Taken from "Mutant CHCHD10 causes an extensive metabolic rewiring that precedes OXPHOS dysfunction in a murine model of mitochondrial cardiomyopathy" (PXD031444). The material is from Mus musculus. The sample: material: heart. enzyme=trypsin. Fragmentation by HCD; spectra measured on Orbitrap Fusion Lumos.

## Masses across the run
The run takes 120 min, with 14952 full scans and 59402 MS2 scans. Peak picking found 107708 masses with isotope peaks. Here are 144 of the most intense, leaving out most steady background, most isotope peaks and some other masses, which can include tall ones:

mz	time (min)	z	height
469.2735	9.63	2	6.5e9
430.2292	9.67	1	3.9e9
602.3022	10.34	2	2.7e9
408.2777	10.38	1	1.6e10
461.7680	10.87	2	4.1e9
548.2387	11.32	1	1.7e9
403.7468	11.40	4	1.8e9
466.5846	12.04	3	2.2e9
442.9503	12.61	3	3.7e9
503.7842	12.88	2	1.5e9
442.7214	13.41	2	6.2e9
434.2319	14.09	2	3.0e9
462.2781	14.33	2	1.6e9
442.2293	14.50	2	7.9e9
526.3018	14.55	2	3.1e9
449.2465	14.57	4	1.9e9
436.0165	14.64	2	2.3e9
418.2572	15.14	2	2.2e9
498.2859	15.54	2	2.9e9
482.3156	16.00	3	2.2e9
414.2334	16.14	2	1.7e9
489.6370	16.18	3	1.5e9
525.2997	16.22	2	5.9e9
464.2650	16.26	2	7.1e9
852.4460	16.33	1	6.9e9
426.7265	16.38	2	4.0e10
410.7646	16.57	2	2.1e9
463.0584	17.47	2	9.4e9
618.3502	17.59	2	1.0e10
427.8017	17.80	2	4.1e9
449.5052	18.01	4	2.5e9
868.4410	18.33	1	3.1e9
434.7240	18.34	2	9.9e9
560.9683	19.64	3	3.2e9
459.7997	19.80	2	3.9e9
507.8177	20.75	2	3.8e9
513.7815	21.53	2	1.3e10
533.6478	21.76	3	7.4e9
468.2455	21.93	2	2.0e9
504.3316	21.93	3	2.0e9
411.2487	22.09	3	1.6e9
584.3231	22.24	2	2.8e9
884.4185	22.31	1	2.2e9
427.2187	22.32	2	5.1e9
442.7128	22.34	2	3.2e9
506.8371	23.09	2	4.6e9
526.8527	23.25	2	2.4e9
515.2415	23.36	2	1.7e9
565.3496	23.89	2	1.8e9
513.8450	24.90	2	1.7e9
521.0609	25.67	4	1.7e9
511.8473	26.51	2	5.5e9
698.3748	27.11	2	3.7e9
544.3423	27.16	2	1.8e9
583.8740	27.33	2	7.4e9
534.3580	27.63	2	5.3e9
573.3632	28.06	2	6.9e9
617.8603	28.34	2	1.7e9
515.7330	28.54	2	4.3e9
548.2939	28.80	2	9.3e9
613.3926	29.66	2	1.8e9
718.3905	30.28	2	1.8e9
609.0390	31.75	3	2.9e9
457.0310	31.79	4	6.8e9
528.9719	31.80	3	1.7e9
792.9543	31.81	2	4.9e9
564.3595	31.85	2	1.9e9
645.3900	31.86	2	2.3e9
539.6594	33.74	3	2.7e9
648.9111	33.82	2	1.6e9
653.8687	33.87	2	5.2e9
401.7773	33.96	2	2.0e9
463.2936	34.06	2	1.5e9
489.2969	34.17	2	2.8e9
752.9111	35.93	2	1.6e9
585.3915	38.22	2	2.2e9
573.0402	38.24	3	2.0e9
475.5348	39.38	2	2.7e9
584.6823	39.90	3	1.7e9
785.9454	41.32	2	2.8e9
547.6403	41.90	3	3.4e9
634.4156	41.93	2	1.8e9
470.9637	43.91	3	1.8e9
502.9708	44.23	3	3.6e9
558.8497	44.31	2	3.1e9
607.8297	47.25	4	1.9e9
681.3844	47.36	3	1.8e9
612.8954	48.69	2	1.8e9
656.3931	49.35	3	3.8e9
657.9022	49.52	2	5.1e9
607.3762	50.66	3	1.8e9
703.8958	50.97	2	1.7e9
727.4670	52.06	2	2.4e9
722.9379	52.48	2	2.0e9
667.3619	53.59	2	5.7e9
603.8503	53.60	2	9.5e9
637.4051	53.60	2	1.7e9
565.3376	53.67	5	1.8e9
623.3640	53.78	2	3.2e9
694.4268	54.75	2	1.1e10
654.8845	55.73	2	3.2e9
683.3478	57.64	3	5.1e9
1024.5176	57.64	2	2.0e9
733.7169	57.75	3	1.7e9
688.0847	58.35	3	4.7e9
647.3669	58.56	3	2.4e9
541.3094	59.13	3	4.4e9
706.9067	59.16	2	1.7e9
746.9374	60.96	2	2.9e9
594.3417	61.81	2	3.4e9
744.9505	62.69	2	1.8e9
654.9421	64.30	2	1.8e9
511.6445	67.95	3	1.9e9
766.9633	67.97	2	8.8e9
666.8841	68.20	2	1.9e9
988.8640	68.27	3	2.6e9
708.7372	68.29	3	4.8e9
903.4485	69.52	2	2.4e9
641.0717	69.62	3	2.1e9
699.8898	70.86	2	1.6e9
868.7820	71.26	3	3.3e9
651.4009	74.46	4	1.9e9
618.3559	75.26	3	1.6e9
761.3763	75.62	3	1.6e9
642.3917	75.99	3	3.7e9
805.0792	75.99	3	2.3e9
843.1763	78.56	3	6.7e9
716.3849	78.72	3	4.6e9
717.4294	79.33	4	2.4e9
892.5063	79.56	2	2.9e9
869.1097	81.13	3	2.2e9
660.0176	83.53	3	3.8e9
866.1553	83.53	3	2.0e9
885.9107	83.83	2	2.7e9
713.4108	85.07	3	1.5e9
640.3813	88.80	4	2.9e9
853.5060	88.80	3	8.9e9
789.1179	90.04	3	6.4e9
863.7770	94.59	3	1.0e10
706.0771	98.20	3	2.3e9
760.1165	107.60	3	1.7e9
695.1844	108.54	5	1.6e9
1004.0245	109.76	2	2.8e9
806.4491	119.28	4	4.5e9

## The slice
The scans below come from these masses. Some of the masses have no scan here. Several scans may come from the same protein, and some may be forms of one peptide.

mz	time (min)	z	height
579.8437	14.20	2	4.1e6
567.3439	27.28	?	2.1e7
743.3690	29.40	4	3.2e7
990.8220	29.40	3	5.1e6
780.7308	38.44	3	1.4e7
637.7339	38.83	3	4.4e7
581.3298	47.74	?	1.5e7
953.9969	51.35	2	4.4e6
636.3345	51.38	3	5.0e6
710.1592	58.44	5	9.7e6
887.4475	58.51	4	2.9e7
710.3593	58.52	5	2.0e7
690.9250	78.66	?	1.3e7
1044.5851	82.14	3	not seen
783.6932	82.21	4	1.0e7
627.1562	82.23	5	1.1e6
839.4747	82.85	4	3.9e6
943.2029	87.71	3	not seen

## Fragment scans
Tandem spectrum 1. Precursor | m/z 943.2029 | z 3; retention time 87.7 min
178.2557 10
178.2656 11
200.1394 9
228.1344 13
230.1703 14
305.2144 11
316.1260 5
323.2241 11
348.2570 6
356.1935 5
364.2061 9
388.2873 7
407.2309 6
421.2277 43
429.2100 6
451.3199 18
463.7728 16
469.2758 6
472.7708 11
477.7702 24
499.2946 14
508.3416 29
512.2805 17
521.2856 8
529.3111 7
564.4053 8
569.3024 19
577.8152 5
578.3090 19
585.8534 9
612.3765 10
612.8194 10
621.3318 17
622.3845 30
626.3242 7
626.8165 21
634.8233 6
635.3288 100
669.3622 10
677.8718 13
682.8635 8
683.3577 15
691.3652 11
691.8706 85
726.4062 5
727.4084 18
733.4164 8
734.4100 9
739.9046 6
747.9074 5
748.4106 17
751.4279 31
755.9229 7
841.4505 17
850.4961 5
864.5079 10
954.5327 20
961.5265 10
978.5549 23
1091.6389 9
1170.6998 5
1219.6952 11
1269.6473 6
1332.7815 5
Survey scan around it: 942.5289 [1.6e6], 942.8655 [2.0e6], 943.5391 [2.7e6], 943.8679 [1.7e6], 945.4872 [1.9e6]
Assignment: [TMTpro]-GHLDNISNNLLIGAINIENGK[TMTpro]
Chance of being right: 0.99
Fragment assignments:
mz,ion
451.3199,y1 +K[TMTpro]
508.3416,y2 +G
622.3845,y3 +N
751.4279,y4 +E
864.5079,y5 +I
978.5549,y6 +N
1091.6389,y7 +I
1219.6952,y9 +GA
1332.7815,y10 +I
499.2946,b2 +[TMTpro]-GH
612.3765,b3 +L
727.4084,b4 +D
364.2061,b4(2+)
841.4505,b5 +N
421.2277,b5(2+)
954.5327,b6 +I
477.7702,b6(2+)
521.2856,b7(2+) +S
578.3090,b8(2+) +N
1269.6473,b9 +N
635.3288,b9(2+)
691.8706,b10(2+) +L
748.4106,b11(2+) +L
733.4164,y4-H2O
961.5265,y6-NH3
512.2805,b7-H2O(2+)
569.3024,b8-H2O(2+)
626.3242,b9-H2O(2+)
626.8165,b9-NH3(2+)
682.8635,b10-H2O(2+)
683.3577,b10-NH3(2+)
739.9046,b11-NH3(2+)
200.1394,int NI-CO
228.1344,int NI
316.1260,int SNN
356.1935,int GAIN
429.2100,int NISN
305.2144,tag ion

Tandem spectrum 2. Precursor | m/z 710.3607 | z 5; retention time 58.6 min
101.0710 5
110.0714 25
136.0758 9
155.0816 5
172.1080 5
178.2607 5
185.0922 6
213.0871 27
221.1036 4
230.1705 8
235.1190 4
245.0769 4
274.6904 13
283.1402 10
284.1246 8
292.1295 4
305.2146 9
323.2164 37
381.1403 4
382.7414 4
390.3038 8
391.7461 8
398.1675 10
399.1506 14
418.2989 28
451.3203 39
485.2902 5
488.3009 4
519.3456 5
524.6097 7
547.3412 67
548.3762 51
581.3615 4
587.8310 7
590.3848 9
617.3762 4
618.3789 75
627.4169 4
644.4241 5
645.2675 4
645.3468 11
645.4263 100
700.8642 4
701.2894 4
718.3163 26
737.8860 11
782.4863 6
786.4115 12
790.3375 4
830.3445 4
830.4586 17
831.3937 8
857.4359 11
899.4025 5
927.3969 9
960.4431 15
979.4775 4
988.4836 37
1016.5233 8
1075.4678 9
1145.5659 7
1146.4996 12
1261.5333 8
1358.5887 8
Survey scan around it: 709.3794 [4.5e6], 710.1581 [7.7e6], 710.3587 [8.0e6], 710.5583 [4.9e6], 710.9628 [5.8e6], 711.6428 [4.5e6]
Assignment: [TMTpro]-LEAPDADELPRSDFDPGQDTYQHPPK[TMTpro] via the M+1 peak
Chance of being right: 0.99
Fragment assignments:
mz,ion
451.3203,y1 +K[TMTpro]
548.3762,y2 +P
274.6904,y2(2+)
645.4263,y3 +P
323.2164,y3(2+)
782.4863,y4 +H
391.7461,y4(2+)
587.8310,y7(2+) +TYQ
645.3468,y8(2+) +D
737.8860,y10(2+) +GQ
786.4115,y11(2+) +P
524.6097,y11(3+)
418.2989,b1 +[TMTpro]-L
547.3412,b2 +E
618.3789,b3 +A
830.4586,b5 +PD
1016.5233,b7 +AD
1145.5659,b8 +E
857.4359,b13(2+)
988.4836,b15(2+) +FD
627.4169,y3-H2O
700.8642,y9-NH3(2+)
979.4775,b15-H2O(2+)
390.3038,a1
519.3456,a2
590.3848,a3
155.0816,int PG
185.0922,int PD-CO
213.0871,int PD
235.1190,int HP
245.0769,int DE
283.1402,int PGQ
284.1246,int APD
292.1295,int YQ
398.1675,int DPGQ
399.1506,int PDAD
718.3163,int PRSDFD
101.0710,imm. Q
110.0714,imm. H
136.0758,imm. Y
305.2146,tag ion

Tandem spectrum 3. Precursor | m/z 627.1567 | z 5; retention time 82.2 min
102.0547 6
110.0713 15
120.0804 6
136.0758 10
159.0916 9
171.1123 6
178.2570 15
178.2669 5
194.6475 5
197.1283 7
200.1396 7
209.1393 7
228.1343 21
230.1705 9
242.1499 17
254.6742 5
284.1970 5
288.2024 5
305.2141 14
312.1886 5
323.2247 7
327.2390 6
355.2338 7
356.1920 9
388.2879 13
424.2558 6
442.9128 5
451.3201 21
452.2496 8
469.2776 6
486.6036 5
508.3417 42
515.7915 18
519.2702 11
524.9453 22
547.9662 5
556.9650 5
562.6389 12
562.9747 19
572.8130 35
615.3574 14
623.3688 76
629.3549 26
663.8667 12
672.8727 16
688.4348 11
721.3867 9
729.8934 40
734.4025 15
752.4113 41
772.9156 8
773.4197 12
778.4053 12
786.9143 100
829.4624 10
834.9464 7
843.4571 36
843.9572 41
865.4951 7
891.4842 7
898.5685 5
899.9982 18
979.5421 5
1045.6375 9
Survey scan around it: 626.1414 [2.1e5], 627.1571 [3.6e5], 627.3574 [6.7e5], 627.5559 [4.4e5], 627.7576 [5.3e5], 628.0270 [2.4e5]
Assignment: [TMTpro]-FRGHLDNISNNLLIGAINIEN[Deamidated]GK[TMTpro]
Chance of being right: 0.99
Fragment assignments:
mz,ion
451.3201,y1 +K[TMTpro]
508.3417,y2 +G
254.6742,y2(2+)
623.3688,y3 +N[Deamidated]
312.1886,y3(2+)
752.4113,y4 +E
865.4951,y5 +I
979.5421,y6 +N
515.7915,b6(2+)
572.8130,b7(2+) +N
629.3549,b8(2+) +I
672.8727,b9(2+) +S
729.8934,b10(2+) +N
786.9143,b11(2+) +N
524.9453,b11(3+)
843.4571,b12(2+) +L
562.6389,b12(3+)
899.9982,b13(2+) +L
734.4025,y4-H2O
663.8667,b9-H2O(2+)
778.4053,b11-NH3(2+)
834.9464,b12-NH3(2+)
891.4842,b13-NH3(2+)
171.1123,int IG
200.1396,int NI-CO
228.1343,int NI
242.1499,int IGA
284.1970,int LIG
355.2338,int LIGA
356.1920,int GAIN
102.0547,imm. E
110.0713,imm. H
120.0804,imm. F
305.2141,tag ion
562.9747,b12(3+)+i
843.9572,b12(2+)+i

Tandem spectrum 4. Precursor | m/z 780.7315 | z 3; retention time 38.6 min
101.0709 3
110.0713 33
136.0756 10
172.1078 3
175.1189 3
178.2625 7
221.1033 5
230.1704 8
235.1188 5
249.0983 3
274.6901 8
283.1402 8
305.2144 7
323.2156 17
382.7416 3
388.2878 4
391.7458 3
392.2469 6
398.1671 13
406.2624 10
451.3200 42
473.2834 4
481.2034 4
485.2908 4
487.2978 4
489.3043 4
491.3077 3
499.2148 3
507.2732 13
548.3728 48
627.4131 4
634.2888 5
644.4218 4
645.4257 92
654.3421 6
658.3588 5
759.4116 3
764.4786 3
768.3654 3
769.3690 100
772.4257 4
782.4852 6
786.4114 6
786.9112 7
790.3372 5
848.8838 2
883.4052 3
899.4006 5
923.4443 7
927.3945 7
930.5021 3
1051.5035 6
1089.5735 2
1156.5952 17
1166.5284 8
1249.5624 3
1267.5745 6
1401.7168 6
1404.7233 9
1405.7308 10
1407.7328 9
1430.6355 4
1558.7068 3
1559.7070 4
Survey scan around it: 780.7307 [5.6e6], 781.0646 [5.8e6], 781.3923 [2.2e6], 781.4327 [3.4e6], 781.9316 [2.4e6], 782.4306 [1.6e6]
Assignment: [TMTpro]-SDFDPGQDTYQHPPK[TMTpro]
Chance of being right: 0.99
Fragment assignments:
mz,ion
451.3200,y1 +K[TMTpro]
548.3728,y2 +P
274.6901,y2(2+)
645.4257,y3 +P
323.2156,y3(2+)
782.4852,y4 +H
391.7458,y4(2+)
786.4114,y11(2+)
392.2469,b1 +[TMTpro]-S
507.2732,b2 +D
654.3421,b3 +F
769.3690,b4 +D
923.4443,b6 +PG
1051.5035,b7 +Q
1166.5284,b8 +D
1267.5745,b9 +T
1430.6355,b10 +Y
1558.7068,b11 +Q
627.4131,y3-H2O
764.4786,y4-H2O
1249.5624,b9-H2O
235.1188,int HP
283.1402,int PGQ
398.1671,int DPGQ
499.2148,int PGQDT
101.0709,imm. Q
110.0713,imm. H
136.0756,imm. Y
305.2144,tag ion
786.9112,y11(2+)+i
1559.7070,b11+i
Likely interfering peptide: [TMTpro]-TPEQVTEIANR/2 at m/z 781.43, with y1 175.1189, y4 473.2834, y8 930.5021, b7 1089.5735, y10 1156.5952

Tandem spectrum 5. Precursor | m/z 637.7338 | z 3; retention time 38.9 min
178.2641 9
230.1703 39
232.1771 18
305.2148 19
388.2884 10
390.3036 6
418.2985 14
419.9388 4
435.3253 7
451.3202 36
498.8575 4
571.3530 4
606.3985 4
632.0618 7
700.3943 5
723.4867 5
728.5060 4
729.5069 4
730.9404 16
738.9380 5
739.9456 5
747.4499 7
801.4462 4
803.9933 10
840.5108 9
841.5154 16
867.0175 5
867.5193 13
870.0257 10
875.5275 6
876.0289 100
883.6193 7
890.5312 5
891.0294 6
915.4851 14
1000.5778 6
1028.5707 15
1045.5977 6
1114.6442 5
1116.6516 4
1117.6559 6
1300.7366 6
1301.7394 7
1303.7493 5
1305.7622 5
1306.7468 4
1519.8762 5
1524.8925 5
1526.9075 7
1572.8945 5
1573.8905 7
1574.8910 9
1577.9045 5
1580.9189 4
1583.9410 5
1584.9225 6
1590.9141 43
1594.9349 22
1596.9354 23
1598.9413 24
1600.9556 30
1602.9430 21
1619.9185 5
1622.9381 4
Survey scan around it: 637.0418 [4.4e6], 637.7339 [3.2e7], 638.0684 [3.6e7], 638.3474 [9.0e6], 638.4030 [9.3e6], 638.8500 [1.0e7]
Assignment: [TMTpro]-IH[Oxidation]ETNLK[TMTpro]K[TMTpro]
Chance of being right: 0.90
Fragment assignments:
mz,ion
451.3202,y1 +K[TMTpro]
883.6193,y2 +K[TMTpro]
498.8575,y3(2+) +L
606.3985,y5(2+) +TN
747.4499,y7(2+) +H[Oxidation]E
418.2985,b1 +[TMTpro]-I
571.3530,b2 +H[Oxidation]
700.3943,b3 +E
801.4462,b4 +T
915.4851,b5 +N
1028.5707,b6 +L
730.9404,b7(2+) +K[TMTpro]
738.9380,y7-NH3(2+)
390.3036,a1
1000.5778,a6
632.0618,parent-NH3(3+)
305.2148,tag ion

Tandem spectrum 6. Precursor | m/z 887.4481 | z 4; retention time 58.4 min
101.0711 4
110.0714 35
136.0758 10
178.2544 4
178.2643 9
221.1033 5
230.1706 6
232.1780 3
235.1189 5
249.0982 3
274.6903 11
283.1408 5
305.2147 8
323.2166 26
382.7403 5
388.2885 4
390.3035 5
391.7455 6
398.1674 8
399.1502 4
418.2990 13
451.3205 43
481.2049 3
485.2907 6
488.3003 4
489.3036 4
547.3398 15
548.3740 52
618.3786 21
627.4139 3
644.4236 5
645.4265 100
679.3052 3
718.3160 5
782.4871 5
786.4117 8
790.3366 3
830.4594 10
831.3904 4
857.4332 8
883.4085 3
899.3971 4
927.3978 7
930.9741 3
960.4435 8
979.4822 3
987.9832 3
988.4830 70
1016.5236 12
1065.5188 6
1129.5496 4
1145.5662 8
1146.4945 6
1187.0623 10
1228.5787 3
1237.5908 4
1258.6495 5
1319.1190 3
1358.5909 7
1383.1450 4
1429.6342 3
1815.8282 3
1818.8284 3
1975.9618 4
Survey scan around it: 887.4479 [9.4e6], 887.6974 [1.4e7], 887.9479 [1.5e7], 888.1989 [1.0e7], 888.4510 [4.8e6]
Relative to scan 4, the neutral mass is about 1206.59 Da heavier. Recurring here: scan 4's y1, y2, y2(2+), y3, y3(2+), y4, y4(2+) and y11(2+). Moved by the same mass: that scan's b4 to 1975.9618 (b15 here).
Assignment: [TMTpro]-LEAPDADELPRSDFDPGQDTYQHPPK[TMTpro]
Chance of being right: 0.99
Fragment assignments:
mz,ion
451.3205,y1 +K[TMTpro]
548.3740,y2 +P
274.6903,y2(2+)
645.4265,y3 +P
323.2166,y3(2+)
782.4871,y4 +H
391.7455,y4(2+)
786.4117,y11(2+)
418.2990,b1 +[TMTpro]-L
547.3398,b2 +E
618.3786,b3 +A
830.4594,b5 +PD
1016.5236,b7 +AD
1145.5662,b8 +E
1258.6495,b9 +L
857.4332,b13(2+)
930.9741,b14(2+) +F
1975.9618,b15 +D
988.4830,b15(2+)
1065.5188,b17(2+) +PG
1129.5496,b18(2+) +Q
1187.0623,b19(2+) +D
1237.5908,b20(2+) +T
1319.1190,b21(2+) +Y
1383.1450,b22(2+) +Q
627.4139,y3-H2O
979.4822,b15-H2O(2+)
1228.5787,b20-H2O(2+)
390.3035,a1
235.1189,int HP
283.1408,int PGQ
398.1674,int DPGQ
399.1502,int PDAD
718.3160,int PRSDFD
101.0711,imm. Q
110.0714,imm. H
136.0758,imm. Y
305.2147,tag ion

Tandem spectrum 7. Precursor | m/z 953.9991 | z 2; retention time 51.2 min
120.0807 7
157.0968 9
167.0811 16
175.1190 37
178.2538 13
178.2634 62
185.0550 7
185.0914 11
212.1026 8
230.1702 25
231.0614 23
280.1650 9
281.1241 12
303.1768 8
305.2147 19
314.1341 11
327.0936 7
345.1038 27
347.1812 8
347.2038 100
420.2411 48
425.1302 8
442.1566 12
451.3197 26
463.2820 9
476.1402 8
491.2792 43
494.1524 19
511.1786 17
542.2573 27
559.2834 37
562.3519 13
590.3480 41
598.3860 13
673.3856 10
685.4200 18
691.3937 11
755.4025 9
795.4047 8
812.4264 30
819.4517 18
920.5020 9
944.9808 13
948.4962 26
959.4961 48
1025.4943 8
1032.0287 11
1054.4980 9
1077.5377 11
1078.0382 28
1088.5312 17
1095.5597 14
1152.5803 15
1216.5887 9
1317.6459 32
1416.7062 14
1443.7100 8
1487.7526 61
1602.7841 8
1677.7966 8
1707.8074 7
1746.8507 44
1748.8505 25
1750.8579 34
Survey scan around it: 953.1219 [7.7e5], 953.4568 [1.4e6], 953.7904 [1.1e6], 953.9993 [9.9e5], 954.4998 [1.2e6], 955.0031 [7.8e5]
Assignment: [TMTpro]-N[Deamidated]AVTQEFGPVPDTAR
Chance of being right: 0.99
Fragment assignments:
mz,ion
175.1190,y1 +R
347.2038,y3 +TA
559.2834,y5 +PD
755.4025,y7 +PV
812.4264,y8 +G
959.4961,y9 +F
1088.5312,y10 +E
1216.5887,y11 +Q
1317.6459,y12 +T
1416.7062,y13 +V
1487.7526,y14 +A
420.2411,b1 +[TMTpro]-N[Deamidated]
491.2792,b2 +A
590.3480,b3 +V
691.3937,b4 +T
819.4517,b5 +Q
948.4962,b6 +E
1095.5597,b7 +F
1152.5803,b8 +G
542.2573,y5-NH3
795.4047,y8-NH3
673.3856,b4-H2O
463.2820,a2
562.3519,a3
920.5020,a6
944.9808,parent-H2O(2+)
314.1341,int PDT
120.0807,imm. F
305.2147,tag ion

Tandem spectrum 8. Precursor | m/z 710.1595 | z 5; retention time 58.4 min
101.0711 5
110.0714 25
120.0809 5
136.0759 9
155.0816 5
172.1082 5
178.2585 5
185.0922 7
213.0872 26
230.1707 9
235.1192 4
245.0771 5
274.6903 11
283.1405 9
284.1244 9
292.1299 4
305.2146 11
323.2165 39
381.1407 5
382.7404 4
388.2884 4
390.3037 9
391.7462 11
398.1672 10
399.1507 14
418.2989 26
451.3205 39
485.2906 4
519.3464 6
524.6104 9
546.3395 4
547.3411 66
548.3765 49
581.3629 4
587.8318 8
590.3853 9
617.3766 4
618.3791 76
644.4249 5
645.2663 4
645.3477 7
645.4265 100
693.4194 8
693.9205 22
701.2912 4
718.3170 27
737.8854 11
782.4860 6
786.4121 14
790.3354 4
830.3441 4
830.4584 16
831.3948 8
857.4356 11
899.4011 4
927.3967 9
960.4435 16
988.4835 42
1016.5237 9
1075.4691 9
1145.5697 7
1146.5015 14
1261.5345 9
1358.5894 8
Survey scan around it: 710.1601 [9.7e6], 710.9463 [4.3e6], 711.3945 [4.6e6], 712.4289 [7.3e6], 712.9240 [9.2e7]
The same neutral mass as scan 6, at another charge and at about the same time. The peaks in common include that scan's y1, y2, y2(2+), y3, y3(2+), y4, y4(2+) and y11(2+).
Assignment: [TMTpro]-LEAPDADELPRSDFDPGQDTYQHPPK[TMTpro]
Chance of being right: 0.99
Fragment assignments:
mz,ion
451.3205,y1 +K[TMTpro]
548.3765,y2 +P
274.6903,y2(2+)
645.4265,y3 +P
323.2165,y3(2+)
782.4860,y4 +H
391.7462,y4(2+)
587.8318,y7(2+) +TYQ
645.3477,y8(2+) +D
737.8854,y10(2+) +GQ
786.4121,y11(2+) +P
524.6104,y11(3+)
418.2989,b1 +[TMTpro]-L
547.3411,b2 +E
618.3791,b3 +A
830.4584,b5 +PD
1016.5237,b7 +AD
1145.5697,b8 +E
857.4356,b13(2+)
988.4835,b15(2+) +FD
390.3037,a1
519.3464,a2
590.3853,a3
155.0816,int PG
185.0922,int PD-CO
213.0872,int PD
235.1192,int HP
245.0771,int DE
283.1405,int PGQ
284.1244,int APD
292.1299,int YQ
398.1672,int DPGQ
399.1507,int PDAD
718.3170,int PRSDFD
101.0711,imm. Q
110.0714,imm. H
120.0809,imm. F
136.0759,imm. Y
305.2146,tag ion

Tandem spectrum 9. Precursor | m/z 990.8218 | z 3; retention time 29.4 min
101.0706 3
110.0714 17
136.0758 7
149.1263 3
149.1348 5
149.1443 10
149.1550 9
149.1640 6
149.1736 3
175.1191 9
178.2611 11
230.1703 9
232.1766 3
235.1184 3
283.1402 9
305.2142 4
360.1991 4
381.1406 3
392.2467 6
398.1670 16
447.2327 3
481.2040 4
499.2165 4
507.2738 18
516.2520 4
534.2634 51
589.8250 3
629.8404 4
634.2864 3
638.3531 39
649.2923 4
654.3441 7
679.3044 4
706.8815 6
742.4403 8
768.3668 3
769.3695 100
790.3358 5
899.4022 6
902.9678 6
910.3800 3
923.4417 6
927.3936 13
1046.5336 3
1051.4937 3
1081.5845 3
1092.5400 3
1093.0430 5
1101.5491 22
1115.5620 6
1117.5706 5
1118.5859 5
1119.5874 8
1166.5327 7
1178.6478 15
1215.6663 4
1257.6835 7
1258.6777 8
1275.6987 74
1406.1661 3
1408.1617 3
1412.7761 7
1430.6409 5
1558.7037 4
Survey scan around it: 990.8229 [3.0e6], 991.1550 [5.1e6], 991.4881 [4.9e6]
Compared with scan 4, the neutral mass is about 630.27 Da heavier. Shared peaks include that scan's b2, b3, b4, b6, b7, b8, b10 and b11. Moved by the same mass, divided by the ion's charge: scan 4's y1 to 1081.5845 (y7 here), y2 to 1178.6478 (y8 here), y2(2+) to 589.8250 (y8(2+) here), y3 to 1275.6987 (y9 here), y3(2+) to 638.3531 (y9(2+) here).
Assignment: [TMTpro]-SDFDPGQDTYQHPPK[TMTpro]DSSGQR
Chance of being right: 0.99
Fragment assignments:
mz,ion
175.1191,y1 +R
360.1991,y3 +GQ
447.2327,y4 +S
534.2634,y5 +S
649.2923,y6 +D
1081.5845,y7 +K[TMTpro]
1178.6478,y8 +P
589.8250,y8(2+)
1275.6987,y9 +P
638.3531,y9(2+)
706.8815,y10(2+) +H
902.9678,y13(2+) +TYQ
1101.5491,y17(2+)
392.2467,b1 +[TMTpro]-S
507.2738,b2 +D
654.3441,b3 +F
769.3695,b4 +D
923.4417,b6 +PG
1051.4937,b7 +Q
1166.5327,b8 +D
1430.6409,b10 +TY
1558.7037,b11 +Q
516.2520,y5-H2O
1257.6835,y9-H2O
1258.6777,y9-NH3
629.8404,y9-NH3(2+)
1092.5400,y17-H2O(2+)
1093.0430,y17-NH3(2+)
235.1184,int HP
283.1402,int PGQ
398.1670,int DPGQ
499.2165,int PGQDT
742.4403,int PPK[TMTpro]D
101.0706,imm. Q
110.0714,imm. H
136.0758,imm. Y
305.2142,tag ion

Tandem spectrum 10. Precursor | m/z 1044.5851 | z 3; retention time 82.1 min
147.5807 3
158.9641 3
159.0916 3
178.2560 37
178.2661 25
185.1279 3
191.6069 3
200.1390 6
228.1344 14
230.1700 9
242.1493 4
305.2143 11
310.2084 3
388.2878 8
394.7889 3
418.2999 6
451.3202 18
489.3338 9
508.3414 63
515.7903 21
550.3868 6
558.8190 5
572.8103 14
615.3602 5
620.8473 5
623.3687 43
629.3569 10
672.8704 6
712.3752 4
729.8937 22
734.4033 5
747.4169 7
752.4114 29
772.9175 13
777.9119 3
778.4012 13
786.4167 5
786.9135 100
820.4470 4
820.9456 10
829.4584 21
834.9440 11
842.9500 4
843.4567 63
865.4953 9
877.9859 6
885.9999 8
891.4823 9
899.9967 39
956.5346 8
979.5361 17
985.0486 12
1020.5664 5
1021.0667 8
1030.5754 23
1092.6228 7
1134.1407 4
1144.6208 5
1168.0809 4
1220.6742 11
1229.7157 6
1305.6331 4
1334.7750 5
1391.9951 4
Same neutral mass as scan 3, at another charge and at about the same time. The peaks in common include scan 3's b12(2+), b13(2+), y1, y2, y3, y4, y5 and y6.
Assignment: [TMTpro]-FRGHLDNISNNLLIGAINIEN[Deamidated]GK[TMTpro]
Chance of being right: 0.99
Fragment assignments:
mz,ion
451.3202,y1 +K[TMTpro]
508.3414,y2 +G
623.3687,y3 +N[Deamidated]
752.4114,y4 +E
865.4953,y5 +I
979.5361,y6 +N
1092.6228,y7 +I
1220.6742,y9 +GA
1030.5754,b6
515.7903,b6(2+)
1144.6208,b7 +N
572.8103,b7(2+)
629.3569,b8(2+) +I
672.8704,b9(2+) +S
729.8937,b10(2+) +N
786.9135,b11(2+) +N
843.4567,b12(2+) +L
899.9967,b13(2+) +L
956.5346,b14(2+) +I
985.0486,b15(2+) +G
1020.5664,b16(2+) +A
1134.1407,b18(2+) +IN
734.4033,y4-H2O
885.9999,y14-NH3(2+)
620.8473,b8-NH3(2+)
777.9119,b11-H2O(2+)
778.4012,b11-NH3(2+)
834.9440,b12-NH3(2+)
891.4823,b13-NH3(2+)
185.1279,int AI
200.1390,int NI-CO
228.1344,int NI
242.1493,int IGA
305.2143,tag ion
1021.0667,b16(2+)+i

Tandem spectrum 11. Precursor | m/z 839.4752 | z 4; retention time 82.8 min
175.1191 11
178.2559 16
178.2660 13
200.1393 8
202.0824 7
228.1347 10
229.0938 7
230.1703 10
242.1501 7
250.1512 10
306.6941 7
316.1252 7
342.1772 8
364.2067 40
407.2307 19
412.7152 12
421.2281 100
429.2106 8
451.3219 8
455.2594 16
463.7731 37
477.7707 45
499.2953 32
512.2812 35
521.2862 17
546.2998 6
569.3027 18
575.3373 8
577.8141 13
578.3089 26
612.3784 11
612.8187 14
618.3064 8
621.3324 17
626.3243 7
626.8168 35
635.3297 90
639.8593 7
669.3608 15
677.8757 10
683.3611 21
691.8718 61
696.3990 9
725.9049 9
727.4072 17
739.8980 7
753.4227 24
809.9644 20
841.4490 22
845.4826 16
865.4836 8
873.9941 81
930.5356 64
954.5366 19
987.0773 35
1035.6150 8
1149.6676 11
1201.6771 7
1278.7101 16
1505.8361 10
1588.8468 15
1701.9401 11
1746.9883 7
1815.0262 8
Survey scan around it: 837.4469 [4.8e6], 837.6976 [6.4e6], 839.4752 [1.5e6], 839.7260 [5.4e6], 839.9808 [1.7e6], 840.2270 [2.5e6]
Against scan 1, the neutral mass is about 527.28 Da heavier. The peaks in common include that scan's b5, b5(2+), b6, b6(2+), b7(2+), b8(2+), b9(2+) and b10(2+). Moved by the same mass: that scan's y2 to 1035.6150 (y7 here), y3 to 1149.6676 (y8 here), y4 to 1278.7101 (y9 here), y6 to 1505.8361 (y11 here), y9 to 1746.9883 (y14 here).
Assignment: [TMTpro]-GHLDNISNNLLIGAINIENGK[TMTpro]ANSVR
Chance of being right: 0.99
Fragment assignments:
mz,ion
175.1191,y1 +R
546.2998,y5
1035.6150,y7 +GK[TMTpro]
1149.6676,y8 +N
575.3373,y8(2+)
1278.7101,y9 +E
639.8593,y9(2+)
696.3990,y10(2+) +I
1505.8361,y11 +N
753.4227,y11(2+)
809.9644,y12(2+) +I
845.4826,y13(2+) +A
1746.9883,y14 +G
873.9941,y14(2+)
930.5356,y15(2+) +I
987.0773,y16(2+) +L
499.2953,b2 +[TMTpro]-GH
250.1512,b2(2+)
612.3784,b3 +L
306.6941,b3(2+)
727.4072,b4 +D
364.2067,b4(2+)
841.4490,b5 +N
421.2281,b5(2+)
954.5366,b6 +I
477.7707,b6(2+)
521.2862,b7(2+) +S
578.3089,b8(2+) +N
635.3297,b9(2+) +N
691.8718,b10(2+) +L
865.4836,y14-NH3(2+)
412.7152,b5-NH3(2+)
512.2812,b7-H2O(2+)
569.3027,b8-H2O(2+)
626.3243,b9-H2O(2+)
626.8168,b9-NH3(2+)
683.3611,b10-NH3(2+)
739.8980,b11-NH3(2+)
200.1393,int NI-CO
202.0824,int SN
228.1347,int NI
229.0938,int NN
242.1501,int IGA
316.1252,int SNN
342.1772,int NNL
429.2106,int NISN
455.2594,int NNLL

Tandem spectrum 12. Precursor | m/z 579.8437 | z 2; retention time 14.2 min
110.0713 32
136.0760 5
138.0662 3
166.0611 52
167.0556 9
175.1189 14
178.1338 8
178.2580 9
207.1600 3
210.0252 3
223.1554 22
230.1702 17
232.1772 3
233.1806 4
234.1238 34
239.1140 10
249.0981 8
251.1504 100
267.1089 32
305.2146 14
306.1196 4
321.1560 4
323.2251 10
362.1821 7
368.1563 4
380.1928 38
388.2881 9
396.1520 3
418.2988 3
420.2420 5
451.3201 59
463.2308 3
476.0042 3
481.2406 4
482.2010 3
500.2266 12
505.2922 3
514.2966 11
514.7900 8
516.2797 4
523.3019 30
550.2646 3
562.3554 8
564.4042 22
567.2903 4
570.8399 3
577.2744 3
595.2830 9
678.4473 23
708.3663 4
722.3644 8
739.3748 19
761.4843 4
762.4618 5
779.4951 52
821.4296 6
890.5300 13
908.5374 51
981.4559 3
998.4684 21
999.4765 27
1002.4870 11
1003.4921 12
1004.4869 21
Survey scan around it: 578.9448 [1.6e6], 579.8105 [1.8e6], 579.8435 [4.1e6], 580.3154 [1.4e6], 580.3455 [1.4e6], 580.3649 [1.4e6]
Assignment: IHETNLK[TMTpro]
Chance of being right: 0.99
Fragment assignments:
mz,ion
451.3201,y1 +K[TMTpro]
564.4042,y2 +L
678.4473,y3 +N
779.4951,y4 +T
908.5374,y5 +E
523.3019,y6(2+) +H
251.1504,b2 +IH
380.1928,b3 +E
481.2406,b4 +T
595.2830,b5 +N
708.3663,b6 +L
761.4843,y4-H2O
762.4618,y4-NH3
890.5300,y5-H2O
514.2966,y6-H2O(2+)
514.7900,y6-NH3(2+)
362.1821,b3-H2O
463.2308,b4-H2O
577.2744,b5-H2O
223.1554,a2
567.2903,a5
570.8399,parent-H2O(2+)
239.1140,int HE-CO
249.0981,int HE-H2O
267.1089,int HE
368.1563,int HET
482.2010,int HETN
110.0713,imm. H
305.2146,tag ion

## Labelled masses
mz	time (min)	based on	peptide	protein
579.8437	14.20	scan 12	IHETNLK[TMTpro]	Aco2
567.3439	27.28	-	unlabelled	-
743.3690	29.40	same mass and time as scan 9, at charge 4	[TMTpro]-SDFDPGQDTYQHPPK[TMTpro]DSSGQR	Aco2
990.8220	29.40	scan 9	[TMTpro]-SDFDPGQDTYQHPPK[TMTpro]DSSGQR	Aco2
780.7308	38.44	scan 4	[TMTpro]-SDFDPGQDTYQHPPK[TMTpro]	Aco2
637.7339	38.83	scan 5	[TMTpro]-IH[Oxidation]ETNLK[TMTpro]K[TMTpro]	Aco2
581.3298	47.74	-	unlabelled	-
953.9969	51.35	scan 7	[TMTpro]-N[Deamidated]AVTQEFGPVPDTAR	Aco2
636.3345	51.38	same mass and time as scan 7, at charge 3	[TMTpro]-N[Deamidated]AVTQEFGPVPDTAR	Aco2
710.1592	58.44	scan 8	[TMTpro]-LEAPDADELPRSDFDPGQDTYQHPPK[TMTpro]	Aco2
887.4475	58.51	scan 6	[TMTpro]-LEAPDADELPRSDFDPGQDTYQHPPK[TMTpro]	Aco2
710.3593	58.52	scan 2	[TMTpro]-LEAPDADELPRSDFDPGQDTYQHPPK[TMTpro] via the M+1 peak	Aco2
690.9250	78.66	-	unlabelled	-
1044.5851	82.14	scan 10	[TMTpro]-FRGHLDNISNNLLIGAINIEN[Deamidated]GK[TMTpro]	Aco2
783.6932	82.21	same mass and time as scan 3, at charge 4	[TMTpro]-FRGHLDNISNNLLIGAINIEN[Deamidated]GK[TMTpro]	Aco2
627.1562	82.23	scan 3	[TMTpro]-FRGHLDNISNNLLIGAINIEN[Deamidated]GK[TMTpro]	Aco2
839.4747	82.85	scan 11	[TMTpro]-GHLDNISNNLLIGAINIENGK[TMTpro]ANSVR	Aco2
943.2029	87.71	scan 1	[TMTpro]-GHLDNISNNLLIGAINIENGK[TMTpro]	Aco2

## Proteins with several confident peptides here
- Scans 1, 2, 3, 4, 5, 6, 7, 8, 9, 10, 11 and 12: 9 peptides of Aconitate hydratase, mitochondrial (Aco2, Q99KI0). These scans cover residues 524-555, 606-648 and 694-701 of its 780 residues.